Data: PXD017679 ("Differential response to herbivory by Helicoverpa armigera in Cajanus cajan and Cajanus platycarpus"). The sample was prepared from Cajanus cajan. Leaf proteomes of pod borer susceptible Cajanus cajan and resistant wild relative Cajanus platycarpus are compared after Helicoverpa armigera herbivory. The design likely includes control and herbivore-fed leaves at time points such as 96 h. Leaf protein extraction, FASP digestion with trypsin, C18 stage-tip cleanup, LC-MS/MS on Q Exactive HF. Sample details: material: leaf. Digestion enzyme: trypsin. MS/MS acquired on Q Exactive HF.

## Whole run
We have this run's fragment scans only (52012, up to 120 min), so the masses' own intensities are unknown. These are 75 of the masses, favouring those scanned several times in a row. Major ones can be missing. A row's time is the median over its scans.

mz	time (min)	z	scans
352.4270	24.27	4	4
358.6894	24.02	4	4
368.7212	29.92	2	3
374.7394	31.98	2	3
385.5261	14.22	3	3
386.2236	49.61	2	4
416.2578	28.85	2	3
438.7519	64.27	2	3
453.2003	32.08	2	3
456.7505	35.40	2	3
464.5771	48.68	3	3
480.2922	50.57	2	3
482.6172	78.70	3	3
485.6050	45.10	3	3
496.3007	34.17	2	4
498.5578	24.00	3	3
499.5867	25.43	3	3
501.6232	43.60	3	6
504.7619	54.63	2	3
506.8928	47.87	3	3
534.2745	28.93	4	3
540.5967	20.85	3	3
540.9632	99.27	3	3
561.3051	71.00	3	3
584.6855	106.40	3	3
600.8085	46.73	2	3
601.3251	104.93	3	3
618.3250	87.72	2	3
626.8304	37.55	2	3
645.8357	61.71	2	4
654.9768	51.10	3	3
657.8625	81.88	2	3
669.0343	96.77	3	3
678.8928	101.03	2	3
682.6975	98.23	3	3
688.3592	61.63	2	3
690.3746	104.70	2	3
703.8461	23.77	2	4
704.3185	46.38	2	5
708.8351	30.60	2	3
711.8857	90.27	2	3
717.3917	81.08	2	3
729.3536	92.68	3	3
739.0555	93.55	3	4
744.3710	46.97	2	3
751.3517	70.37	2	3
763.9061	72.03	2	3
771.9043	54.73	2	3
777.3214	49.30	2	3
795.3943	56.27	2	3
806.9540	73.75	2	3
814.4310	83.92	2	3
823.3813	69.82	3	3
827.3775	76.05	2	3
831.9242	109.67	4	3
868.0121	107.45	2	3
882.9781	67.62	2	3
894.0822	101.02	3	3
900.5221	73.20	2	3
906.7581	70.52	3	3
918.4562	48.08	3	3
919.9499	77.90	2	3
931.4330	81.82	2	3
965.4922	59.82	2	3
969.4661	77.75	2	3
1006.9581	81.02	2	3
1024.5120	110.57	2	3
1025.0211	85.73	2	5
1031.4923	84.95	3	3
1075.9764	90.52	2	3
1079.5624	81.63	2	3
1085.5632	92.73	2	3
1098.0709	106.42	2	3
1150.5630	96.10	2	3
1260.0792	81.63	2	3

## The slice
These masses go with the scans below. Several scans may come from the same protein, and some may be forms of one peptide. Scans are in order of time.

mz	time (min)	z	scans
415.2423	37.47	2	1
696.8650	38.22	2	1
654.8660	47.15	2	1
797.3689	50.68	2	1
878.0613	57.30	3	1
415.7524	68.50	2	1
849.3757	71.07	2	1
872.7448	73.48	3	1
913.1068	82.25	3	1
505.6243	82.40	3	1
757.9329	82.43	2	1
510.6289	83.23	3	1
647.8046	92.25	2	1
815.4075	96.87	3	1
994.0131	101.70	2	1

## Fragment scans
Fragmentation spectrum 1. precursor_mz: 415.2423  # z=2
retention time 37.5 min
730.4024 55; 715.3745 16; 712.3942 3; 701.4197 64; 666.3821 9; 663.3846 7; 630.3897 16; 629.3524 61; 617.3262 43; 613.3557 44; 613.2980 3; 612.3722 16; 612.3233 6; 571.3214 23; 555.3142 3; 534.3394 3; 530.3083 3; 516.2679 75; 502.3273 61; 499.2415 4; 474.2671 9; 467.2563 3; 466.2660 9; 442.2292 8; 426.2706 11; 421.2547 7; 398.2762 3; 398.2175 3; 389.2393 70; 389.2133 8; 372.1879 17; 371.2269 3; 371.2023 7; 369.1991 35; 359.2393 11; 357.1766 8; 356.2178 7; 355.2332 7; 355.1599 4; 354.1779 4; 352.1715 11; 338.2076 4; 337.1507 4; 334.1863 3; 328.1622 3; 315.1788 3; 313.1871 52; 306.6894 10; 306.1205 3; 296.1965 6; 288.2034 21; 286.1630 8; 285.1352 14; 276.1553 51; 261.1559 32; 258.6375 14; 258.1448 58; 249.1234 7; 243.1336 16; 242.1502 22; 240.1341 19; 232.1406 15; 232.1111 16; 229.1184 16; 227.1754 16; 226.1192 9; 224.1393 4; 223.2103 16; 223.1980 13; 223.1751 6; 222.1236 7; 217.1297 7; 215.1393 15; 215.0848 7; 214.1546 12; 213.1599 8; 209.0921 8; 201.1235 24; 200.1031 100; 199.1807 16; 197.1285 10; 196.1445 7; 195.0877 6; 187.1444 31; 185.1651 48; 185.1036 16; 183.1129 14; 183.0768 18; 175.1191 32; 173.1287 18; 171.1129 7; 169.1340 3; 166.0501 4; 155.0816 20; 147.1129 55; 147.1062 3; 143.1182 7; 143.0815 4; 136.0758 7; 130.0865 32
Fragment matches: 147.1129 [y(1)+ +K], 276.1553 [y(2)+ +E], 389.2393 [y(3)+ +L], 502.3273 [y(4)+ +I], 701.4197 [y(6)+ +AQ], 200.1031 [b(3)+ +GAA], 328.1622 [b(4)+ +Q], 130.0865 [y(1)-NH3+], 258.1448 [y(2)-H2O+], 371.2269 [y(3)-H2O+], 612.3722 [y(5)-H2O+], 613.3557 [y(5)-NH3+], 306.6894 [y(5)-H2O++], 313.1871 [AQI internal], 338.2076 [ILE-H2O internal], 355.2332 [QIL internal], 356.2178 [ILE internal], 426.2706 [AQIL internal]
Candidate: GAAQILEK, 90%

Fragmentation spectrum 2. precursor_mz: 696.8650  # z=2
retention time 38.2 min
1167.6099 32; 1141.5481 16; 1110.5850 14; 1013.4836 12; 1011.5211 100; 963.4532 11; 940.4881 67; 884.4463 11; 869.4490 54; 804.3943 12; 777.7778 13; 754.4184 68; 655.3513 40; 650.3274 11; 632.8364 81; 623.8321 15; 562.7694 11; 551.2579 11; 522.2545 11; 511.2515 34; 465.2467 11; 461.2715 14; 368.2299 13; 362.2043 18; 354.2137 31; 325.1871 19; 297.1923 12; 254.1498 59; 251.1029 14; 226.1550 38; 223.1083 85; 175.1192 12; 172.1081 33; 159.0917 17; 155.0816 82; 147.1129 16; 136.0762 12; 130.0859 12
Fragment matches: no ion series assigned
Candidate: no peptide assigned

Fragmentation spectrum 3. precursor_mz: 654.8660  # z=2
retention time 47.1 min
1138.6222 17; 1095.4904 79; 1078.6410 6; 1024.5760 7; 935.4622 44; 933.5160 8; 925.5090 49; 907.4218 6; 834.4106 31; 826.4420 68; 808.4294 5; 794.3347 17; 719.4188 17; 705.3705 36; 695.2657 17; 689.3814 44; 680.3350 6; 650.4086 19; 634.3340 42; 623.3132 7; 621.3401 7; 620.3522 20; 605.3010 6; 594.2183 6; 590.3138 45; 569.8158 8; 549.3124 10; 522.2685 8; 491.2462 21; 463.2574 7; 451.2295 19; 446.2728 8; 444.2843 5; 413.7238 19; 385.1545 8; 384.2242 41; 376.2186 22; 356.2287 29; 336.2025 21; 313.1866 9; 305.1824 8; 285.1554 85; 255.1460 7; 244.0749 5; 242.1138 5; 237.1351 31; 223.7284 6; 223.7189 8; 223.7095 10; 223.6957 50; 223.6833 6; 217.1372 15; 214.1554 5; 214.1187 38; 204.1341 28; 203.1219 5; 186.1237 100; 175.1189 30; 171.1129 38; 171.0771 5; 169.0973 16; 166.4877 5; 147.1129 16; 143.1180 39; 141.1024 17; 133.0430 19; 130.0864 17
Fragment matches: 147.1129 [y(1)+ +K], 204.1341 [y(2)+ +G], 305.1824 [y(3)+ +T], 376.2186 [y(4)+ +A], 491.2462 [y(5)+ +D], 590.3138 [y(6)+ +V], 689.3814 [y(7)+ +V], 826.4420 [y(8)+ +H], 413.7238 [y(8)++], 925.5090 [y(9)+ +V], 463.2574 [y(9)++], 1024.5760 [y(10)+ +V], 1138.6222 [y(11)+ +N], 569.8158 [y(11)++], 171.1129 [b(2)+ +AV], 285.1554 [b(3)+ +N], 384.2242 [b(4)+ +V], 620.3522 [b(6)+ +VH], 719.4188 [b(7)+ +V], 933.5160 [b(9)+ +VD], 130.0864 [y(1)-NH3+], 186.1237 [y(2)-H2O+], 808.4294 [y(8)-H2O+], 143.1180 [a(2)+], 356.2287 [a(4)+], 214.1187 [VN internal], 237.1351 [VH internal], 313.1866 [VNV internal], 336.2025 [VVH internal], 451.2295 [HVVD internal]
Candidate: AVNVVHVVDATGK, 99%

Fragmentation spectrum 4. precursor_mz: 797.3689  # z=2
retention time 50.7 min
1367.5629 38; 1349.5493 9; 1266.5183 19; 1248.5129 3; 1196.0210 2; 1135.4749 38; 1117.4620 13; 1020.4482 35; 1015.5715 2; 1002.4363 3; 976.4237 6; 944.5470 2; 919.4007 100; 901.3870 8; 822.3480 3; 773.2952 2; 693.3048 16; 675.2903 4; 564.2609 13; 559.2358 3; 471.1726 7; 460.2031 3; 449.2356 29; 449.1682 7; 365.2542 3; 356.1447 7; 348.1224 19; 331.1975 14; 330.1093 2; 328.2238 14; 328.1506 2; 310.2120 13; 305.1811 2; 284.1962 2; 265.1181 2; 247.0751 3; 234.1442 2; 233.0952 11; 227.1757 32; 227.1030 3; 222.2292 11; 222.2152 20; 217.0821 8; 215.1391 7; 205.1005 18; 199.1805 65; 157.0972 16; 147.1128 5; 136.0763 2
Fragment matches: 147.1128 [y(1)+ +K], 305.1811 [y(3)+ +SA], 449.2356 [y(5)+ +GS], 564.2609 [y(6)+ +D], 693.3048 [y(7)+ +E], 822.3480 [y(8)+ +E], 919.4007 [y(9)+ +P], 460.2031 [y(9)++], 1020.4482 [y(10)+ +T], 1135.4749 [y(11)+ +D], 1266.5183 [y(12)+ +M], 1367.5629 [y(13)+ +T], 227.1757 [b(2)+ +LI], 328.2238 [b(3)+ +T], 675.2903 [y(7)-H2O+], 901.3870 [y(9)-H2O+], 1002.4363 [y(10)-H2O+], 1117.4620 [y(11)-H2O+], 559.2358 [y(11)-H2O++], 1248.5129 [y(12)-H2O+], 1349.5493 [y(13)-H2O+], 310.2120 [b(3)-H2O+], 199.1805 [a(2)+], 205.1005 [TM-CO internal], 215.1391 [IT internal], 217.0821 [DT internal], 227.1030 [PE internal], 233.0952 [TM internal], 247.0751 [MD internal], 328.1506 [TPE internal], 330.1093 [TMD-H2O internal], 348.1224 [TMD internal], 356.1447 [PEE internal], 449.1682 [TMDT internal], 471.1726 [PEED internal]
Candidate: LITMDTPEEDGSSAK, 99%

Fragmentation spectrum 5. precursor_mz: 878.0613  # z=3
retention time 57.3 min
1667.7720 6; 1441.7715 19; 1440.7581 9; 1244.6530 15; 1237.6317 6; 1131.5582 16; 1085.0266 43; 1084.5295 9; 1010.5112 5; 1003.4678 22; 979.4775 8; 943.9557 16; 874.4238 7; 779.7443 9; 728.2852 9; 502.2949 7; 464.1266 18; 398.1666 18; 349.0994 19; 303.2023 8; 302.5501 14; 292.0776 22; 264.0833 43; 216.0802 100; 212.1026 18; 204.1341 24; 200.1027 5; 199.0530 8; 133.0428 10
Fragment matches: 204.1341 [y(2)+ +GK], 303.2023 [y(3)+ +V], 502.2949 [y(5)+ +AQ], 874.4238 [y(8)+ +EQD], 1003.4678 [y(9)+ +E], 1131.5582 [y(10)+ +K], 1244.6530 [y(11)+ +L], 1440.7581 [y(13)+ +PV], 1084.5295 [y(20)++], 292.0776 [b(2)+ +C[Carbamidomethyl]M], 349.0994 [b(3)+ +G], 464.1266 [b(4)+ +D], 133.0428 [a(1)+], 264.0833 [a(2)+], 200.1027 [AQ internal], 212.1026 [PN internal], 398.1666 [DPNA internal], 1085.0266 [y(20)++ isotope], 1441.7715 [y(13)+ isotope]
Candidate: C[Carbamidomethyl]MGDPNADSENPVLKEEQDAQVGK at M+1, 85%

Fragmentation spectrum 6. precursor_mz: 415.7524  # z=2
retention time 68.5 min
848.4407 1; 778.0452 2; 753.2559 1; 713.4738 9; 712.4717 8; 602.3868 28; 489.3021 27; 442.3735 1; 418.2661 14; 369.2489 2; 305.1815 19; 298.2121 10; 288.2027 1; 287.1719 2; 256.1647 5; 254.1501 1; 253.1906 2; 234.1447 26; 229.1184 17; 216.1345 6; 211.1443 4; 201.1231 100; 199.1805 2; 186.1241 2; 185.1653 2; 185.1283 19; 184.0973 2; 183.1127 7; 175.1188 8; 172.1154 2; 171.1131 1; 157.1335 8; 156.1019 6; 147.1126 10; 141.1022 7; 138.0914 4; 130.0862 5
Fragment matches: 147.1126 [y(1)+ +K], 234.1447 [y(2)+ +S], 305.1815 [y(3)+ +A], 418.2661 [y(4)+ +I], 489.3021 [y(5)+ +A], 602.3868 [y(6)+ +I], 229.1184 [b(2)+ +LD], 130.0862 [y(1)-NH3+], 216.1345 [y(2)-H2O+], 287.1719 [y(3)-H2O+], 201.1231 [a(2)+], 157.1335 [IA-CO internal], 185.1283 [IA internal], 256.1647 [AIA internal], 298.2121 [IAI internal], 369.2489 [IAIA internal]
Candidate: LDIAIASK, 99%

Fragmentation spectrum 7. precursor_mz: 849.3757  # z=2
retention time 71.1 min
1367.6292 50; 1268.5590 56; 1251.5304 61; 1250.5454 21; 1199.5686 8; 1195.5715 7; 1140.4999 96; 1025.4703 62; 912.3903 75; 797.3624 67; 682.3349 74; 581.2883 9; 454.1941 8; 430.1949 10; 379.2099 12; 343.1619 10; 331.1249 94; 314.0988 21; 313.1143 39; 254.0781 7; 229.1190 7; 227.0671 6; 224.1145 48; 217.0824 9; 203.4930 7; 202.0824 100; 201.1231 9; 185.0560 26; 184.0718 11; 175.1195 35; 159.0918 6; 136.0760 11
Fragment matches: 175.1195 [y(1)+ +R], 379.2099 [y(3)+ +GF], 581.2883 [y(5)+ +AM], 682.3349 [y(6)+ +T], 797.3624 [y(7)+ +D], 912.3903 [y(8)+ +D], 1025.4703 [y(9)+ +I], 1140.4999 [y(10)+ +D], 1268.5590 [y(11)+ +Q], 1367.6292 [y(12)+ +V], 202.0824 [b(2)+ +NS], 331.1249 [b(3)+ +E], 430.1949 [b(4)+ +V], 1250.5454 [y(11)-H2O+], 1251.5304 [y(11)-NH3+], 184.0718 [b(2)-H2O+], 185.0560 [b(2)-NH3+], 313.1143 [b(3)-H2O+], 314.0988 [b(3)-NH3+], 201.1231 [EV-CO internal], 217.0824 [SE internal], 229.1190 [EV internal], 343.1619 [VQD internal]
Candidate: NSEVQDIDDTAMGFR, 99%

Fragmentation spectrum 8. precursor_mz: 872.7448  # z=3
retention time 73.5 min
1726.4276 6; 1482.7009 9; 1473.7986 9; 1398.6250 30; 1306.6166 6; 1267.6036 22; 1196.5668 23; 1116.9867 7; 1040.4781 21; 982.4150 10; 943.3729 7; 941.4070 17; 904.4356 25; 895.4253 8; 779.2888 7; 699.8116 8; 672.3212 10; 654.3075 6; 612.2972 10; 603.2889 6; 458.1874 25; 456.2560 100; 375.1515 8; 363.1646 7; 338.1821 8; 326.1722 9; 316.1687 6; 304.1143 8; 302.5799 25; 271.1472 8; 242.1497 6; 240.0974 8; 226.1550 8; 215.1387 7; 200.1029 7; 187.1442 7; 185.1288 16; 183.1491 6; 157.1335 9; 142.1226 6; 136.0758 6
Fragment matches: 941.4070 [y(8)+], 1040.4781 [y(9)+ +V], 1196.5668 [y(11)+ +GV], 1267.6036 [y(12)+ +A], 1482.7009 [y(14)+ +SQ], 904.4356 [y(17)++ +PLD], 185.1288 [b(2)+ +AI], 316.1687 [b(3)+ +M], 895.4253 [y(17)-H2O++], 157.1335 [a(2)+], 326.1722 [PLD internal], 363.1646 [AQY internal], 612.2972 [PLDSQA internal], 136.0758 [imm Y]
Candidate: AIMAQYMPLDSQAGVVNHADEERA, 90%

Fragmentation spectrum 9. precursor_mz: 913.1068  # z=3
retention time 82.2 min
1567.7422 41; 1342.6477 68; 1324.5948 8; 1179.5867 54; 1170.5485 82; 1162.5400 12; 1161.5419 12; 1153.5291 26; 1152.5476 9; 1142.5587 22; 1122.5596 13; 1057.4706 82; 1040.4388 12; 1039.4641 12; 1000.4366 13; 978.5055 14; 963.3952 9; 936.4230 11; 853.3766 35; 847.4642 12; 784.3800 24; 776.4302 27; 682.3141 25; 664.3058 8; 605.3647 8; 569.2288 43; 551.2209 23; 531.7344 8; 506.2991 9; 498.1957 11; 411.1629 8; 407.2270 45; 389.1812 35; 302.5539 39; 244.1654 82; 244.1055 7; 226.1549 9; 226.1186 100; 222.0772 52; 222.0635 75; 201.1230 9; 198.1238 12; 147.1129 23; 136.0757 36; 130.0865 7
Fragment matches: 147.1129 [y(1)+ +K], 244.1654 [y(2)+ +P], 407.2270 [y(3)+ +Y], 506.2991 [y(4)+ +V], 605.3647 [y(5)+ +V], 776.4302 [y(7)+ +GN], 847.4642 [y(8)+ +A], 978.5055 [y(9)+ +M], 1122.5596 [y(11)+ +GS], 1179.5867 [y(12)+ +G], 1342.6477 [y(13)+ +Y], 1567.7422 [y(15)+ +PQ], 784.3800 [y(15)++], 411.1629 [b(4)+], 498.1957 [b(5)+ +S], 569.2288 [b(6)+ +A], 682.3141 [b(7)+ +I], 853.3766 [b(9)+ +GN], 1000.4366 [b(10)+ +F], 1057.4706 [b(11)+ +G], 1170.5485 [b(12)+ +I], 130.0865 [y(1)-NH3+], 226.1549 [y(2)-H2O+], 1162.5400 [y(12)-NH3+], 551.2209 [b(6)-H2O+], 664.3058 [b(7)-H2O+], 1039.4641 [b(11)-H2O+], 1040.4388 [b(11)-NH3+], 1152.5476 [b(12)-H2O+], 1153.5291 [b(12)-NH3+], 1142.5587 [a(12)+], 198.1238 [PQ-CO internal], 226.1186 [PQ internal], 389.1812 [PQY internal], 136.0757 [imm Y]
Candidate: GTHDSAIGNFGIPQYGGSMAGNVVYPK, 99%

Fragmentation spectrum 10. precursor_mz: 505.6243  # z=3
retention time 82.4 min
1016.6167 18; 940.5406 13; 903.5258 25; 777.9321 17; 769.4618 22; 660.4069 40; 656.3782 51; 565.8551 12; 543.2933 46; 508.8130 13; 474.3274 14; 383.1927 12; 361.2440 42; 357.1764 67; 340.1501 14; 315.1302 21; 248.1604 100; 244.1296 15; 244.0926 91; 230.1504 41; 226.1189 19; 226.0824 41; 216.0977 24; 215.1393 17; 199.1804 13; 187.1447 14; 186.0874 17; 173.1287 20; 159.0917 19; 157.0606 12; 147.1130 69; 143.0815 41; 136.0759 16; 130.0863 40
Fragment matches: 147.1130 [y(1)+ +K], 248.1604 [y(2)+ +T], 361.2440 [y(3)+ +I], 474.3274 [y(4)+ +I], 660.4069 [y(5)+ +W], 903.5258 [y(7)+ +DK], 1016.6167 [y(8)+ +L], 508.8130 [y(8)++], 143.0815 [b(2)+ +AA], 130.0863 [y(1)-NH3+], 230.1504 [y(2)-H2O+], 186.0874 [AN internal], 187.1447 [IT-CO internal], 215.1393 [IT internal], 216.0977 [NE-CO internal], 226.0824 [NE-H2O internal], 244.0926 [NE internal], 244.1296 [DK internal], 315.1302 [ANE internal], 357.1764 [NEL internal], 543.2933 [LDKW internal], 159.0917 [imm W]
Candidate: AANELLDKWIITK, 99%

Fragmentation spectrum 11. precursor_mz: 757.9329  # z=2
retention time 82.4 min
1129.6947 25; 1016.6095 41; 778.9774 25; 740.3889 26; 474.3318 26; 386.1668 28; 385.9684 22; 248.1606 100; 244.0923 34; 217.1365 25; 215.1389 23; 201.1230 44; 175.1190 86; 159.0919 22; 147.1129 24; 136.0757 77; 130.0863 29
The same neutral mass as scan 10, at another charge and at about the same time. The peaks in common include scan 10's y(1)+, y(2)+, y(4)+ and y(8)+.
Fragment matches: 147.1129 [y(1)+ +K], 248.1606 [y(2)+ +T], 474.3318 [y(4)+ +II], 1016.6095 [y(8)+], 1129.6947 [y(9)+ +L], 386.1668 [b(4)+], 130.0863 [y(1)-NH3+], 215.1389 [IT internal], 244.0923 [NE internal], 159.0919 [imm W]
Candidate: AANELLDKWIITK, 90%

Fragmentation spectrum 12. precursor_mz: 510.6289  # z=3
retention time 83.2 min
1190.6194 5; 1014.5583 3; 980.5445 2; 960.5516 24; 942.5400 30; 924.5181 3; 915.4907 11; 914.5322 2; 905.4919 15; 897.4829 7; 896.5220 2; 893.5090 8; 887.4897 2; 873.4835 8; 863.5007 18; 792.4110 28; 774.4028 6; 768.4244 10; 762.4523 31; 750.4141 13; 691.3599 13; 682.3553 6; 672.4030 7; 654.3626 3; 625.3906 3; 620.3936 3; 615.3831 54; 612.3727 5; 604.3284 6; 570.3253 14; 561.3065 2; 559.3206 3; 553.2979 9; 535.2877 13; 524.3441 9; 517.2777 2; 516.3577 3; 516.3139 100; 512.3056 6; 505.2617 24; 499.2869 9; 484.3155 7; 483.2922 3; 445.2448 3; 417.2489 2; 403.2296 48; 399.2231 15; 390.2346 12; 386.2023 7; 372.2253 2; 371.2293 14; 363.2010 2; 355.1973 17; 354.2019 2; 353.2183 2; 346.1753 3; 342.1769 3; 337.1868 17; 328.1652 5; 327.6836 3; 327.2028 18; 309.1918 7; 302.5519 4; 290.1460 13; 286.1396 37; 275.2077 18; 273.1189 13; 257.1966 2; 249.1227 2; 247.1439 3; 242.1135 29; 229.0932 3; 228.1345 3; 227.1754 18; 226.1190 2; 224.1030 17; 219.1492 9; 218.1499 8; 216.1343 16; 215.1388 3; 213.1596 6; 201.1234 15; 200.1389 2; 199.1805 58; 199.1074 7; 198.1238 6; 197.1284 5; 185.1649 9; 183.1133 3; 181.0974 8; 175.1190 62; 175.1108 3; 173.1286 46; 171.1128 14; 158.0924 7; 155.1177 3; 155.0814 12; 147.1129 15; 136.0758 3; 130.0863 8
Fragment matches: 175.1190 [y(1)+ +R], 290.1460 [y(2)+ +D], 403.2296 [y(3)+ +L], 516.3139 [y(4)+ +L], 615.3831 [y(5)+ +V], 762.4523 [y(6)+ +F], 863.5007 [y(7)+ +T], 960.5516 [y(8)+ +P], 216.1343 [b(2)+ +SK], 570.3253 [b(6)+], 768.4244 [b(8)+ +PT], 915.4907 [b(9)+ +F], 1014.5583 [b(10)+ +V], 158.0924 [y(1)-NH3+], 273.1189 [y(2)-NH3+], 386.2023 [y(3)-NH3+], 499.2869 [y(4)-NH3+], 942.5400 [y(8)-H2O+], 198.1238 [b(2)-H2O+], 199.1074 [b(2)-NH3+], 553.2979 [b(6)-NH3+], 750.4141 [b(8)-H2O+], 897.4829 [b(9)-H2O+], 155.0814 [PG internal], 173.1286 [SL-CO internal], 183.1133 [SL-H2O internal], 185.1649 [VL-CO internal], 199.1805 [LL-CO internal], 201.1234 [SL internal], 213.1596 [VL internal], 219.1492 [FV-CO internal], 224.1030 [PGS-H2O internal], 227.1754 [LL internal], 242.1135 [PGS internal], 247.1439 [FV internal], 249.1227 [TF internal], 328.1652 [PTF-H2O internal], 346.1753 [PTF internal], 355.1973 [PGSL internal], 399.2231 [SLPT internal], 445.2448 [PTFV internal]
Candidate: SKPGSLPTFVLLDR, 99%

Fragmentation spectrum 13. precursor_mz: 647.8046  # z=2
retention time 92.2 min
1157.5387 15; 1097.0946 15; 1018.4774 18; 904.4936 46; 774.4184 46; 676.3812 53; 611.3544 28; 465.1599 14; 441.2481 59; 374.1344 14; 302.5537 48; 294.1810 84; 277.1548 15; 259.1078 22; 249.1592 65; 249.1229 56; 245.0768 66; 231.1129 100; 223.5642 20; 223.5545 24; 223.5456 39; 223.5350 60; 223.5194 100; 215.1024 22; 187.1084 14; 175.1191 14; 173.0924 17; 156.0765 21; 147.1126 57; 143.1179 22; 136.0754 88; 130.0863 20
Fragment matches: 147.1126 [y(1)+ +K], 294.1810 [y(2)+ +F], 441.2481 [y(3)+ +F], 611.3544 [y(5)+ +GI], 774.4184 [y(6)+ +Y], 1018.4774 [y(8)+ +DE], 130.0863 [y(1)-NH3+], 277.1548 [y(2)-NH3+], 259.1078 [b(2)-H2O+], 374.1344 [b(3)-H2O+], 249.1229 [a(2)+], 465.1599 [DEYG internal], 136.0754 [imm Y]
Candidate: EFDEYGIFFK, 95%

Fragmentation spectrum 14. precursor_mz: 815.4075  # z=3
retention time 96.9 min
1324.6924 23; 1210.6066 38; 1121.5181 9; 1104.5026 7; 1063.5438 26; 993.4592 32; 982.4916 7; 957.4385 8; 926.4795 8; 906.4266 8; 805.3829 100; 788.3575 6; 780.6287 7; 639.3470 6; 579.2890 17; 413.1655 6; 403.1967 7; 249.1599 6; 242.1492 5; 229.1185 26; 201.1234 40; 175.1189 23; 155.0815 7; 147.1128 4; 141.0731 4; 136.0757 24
Fragment matches: 175.1189 [y(1)+ +R], 579.2890 [y(4)+ +FQE], 805.3829 [y(6)+ +PE], 403.1967 [y(6)++], 906.4266 [y(7)+ +T], 993.4592 [y(8)+ +S], 1121.5181 [y(9)+ +Q], 229.1185 [b(2)+ +DL], 1063.5438 [b(10)+], 1210.6066 [b(11)+ +F], 788.3575 [y(6)-NH3+], 1104.5026 [y(9)-NH3+], 201.1234 [a(2)+], 155.0815 [PG internal], 242.1492 [LQ internal]
Candidate: DLLSTHPGLEFLQSTPEFQER, 90%

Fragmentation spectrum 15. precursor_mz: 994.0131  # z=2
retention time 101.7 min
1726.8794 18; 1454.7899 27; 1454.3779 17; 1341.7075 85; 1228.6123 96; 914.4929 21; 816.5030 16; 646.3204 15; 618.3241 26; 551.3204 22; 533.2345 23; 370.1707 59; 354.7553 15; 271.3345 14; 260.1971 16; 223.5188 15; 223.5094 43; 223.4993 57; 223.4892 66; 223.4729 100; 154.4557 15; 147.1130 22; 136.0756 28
Fragment matches: 147.1130 [y(1)+ +K], 260.1971 [y(2)+ +I], 551.3204 [y(5)+ +SGF], 1228.6123 [y(11)+], 1341.7075 [y(12)+ +I], 1454.7899 [y(13)+ +I], 533.2345 [b(5)+], 646.3204 [b(6)+ +I], 618.3241 [a(6)+], 370.1707 [PSGQ internal], 136.0756 [imm Y]
Candidate: YPSGQIISQDLFSSGFIK, 90%

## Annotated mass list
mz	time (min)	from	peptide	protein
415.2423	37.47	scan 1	GAAQILEK	Vacuolar-sorting receptor 1 (A0A151U7I8)
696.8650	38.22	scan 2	unassigned	-
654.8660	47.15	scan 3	AVNVVHVVDATGK	Vacuolar membrane protease (A0A151SE95)
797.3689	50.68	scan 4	LITMDTPEEDGSSAK	Vacuolar-sorting receptor 1 (A0A151U7I8)
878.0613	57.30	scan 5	C[Carbamidomethyl]MGDPNADSENPVLKEEQDAQVGK at M+1	Vacuolar-sorting receptor 1 (A0A151U7I8)
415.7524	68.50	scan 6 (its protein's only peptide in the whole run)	LDIAIASK	Magnesium-dependent phosphatase 1 (A0A151T2D4) (rests on one peptide)
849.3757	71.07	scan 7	NSEVQDIDDTAMGFR	Ent-copalyl diphosphate synthase (A0A151TUH3)
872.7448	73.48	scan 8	AIMAQYMPLDSQAGVVNHADEERA	Vacuolar-sorting receptor 1 (A0A151U7I8)
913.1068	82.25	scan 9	GTHDSAIGNFGIPQYGGSMAGNVVYPK	Vacuolar-sorting receptor 1 (A0A151U7I8)
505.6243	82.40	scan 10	AANELLDKWIITK	Ent-copalyl diphosphate synthase (A0A151TUH3)
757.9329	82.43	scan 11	AANELLDKWIITK	Ent-copalyl diphosphate synthase (A0A151TUH3)
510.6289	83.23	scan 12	SKPGSLPTFVLLDR	Vacuolar-sorting receptor 1 (A0A151U7I8)
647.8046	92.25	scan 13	EFDEYGIFFK	Vacuolar-sorting receptor 1 (A0A151U7I8)
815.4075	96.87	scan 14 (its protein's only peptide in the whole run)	DLLSTHPGLEFLQSTPEFQER	Serine/threonine-protein phosphatase 2A regulatory subunit B'' subunit alpha (A0A151R6C4) (rests on one peptide)
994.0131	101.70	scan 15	YPSGQIISQDLFSSGFIK	Vacuolar membrane protease (A0A151SE95)

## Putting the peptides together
- Scans 1, 4, 5, 8, 9, 12 and 13: 7 peptides of Vacuolar-sorting receptor 1 (KK1_008006, A0A151U7I8). These scans cover residues 44-70, 78-101, 131-145, 220-227, 359-382 and 623-646 of its 646 residues.
- Scans 3 and 15: 2 peptides of Vacuolar membrane protease (KK1_025093, A0A151SE95). These scans cover residues 287-304 and 689-701 of its 910 residues.
- Scans 7, 10 and 11: 2 peptides of Ent-copalyl diphosphate synthase (KK1_009931, A0A151TUH3). These scans cover residues 271-285 and 355-367 of its 704 residues.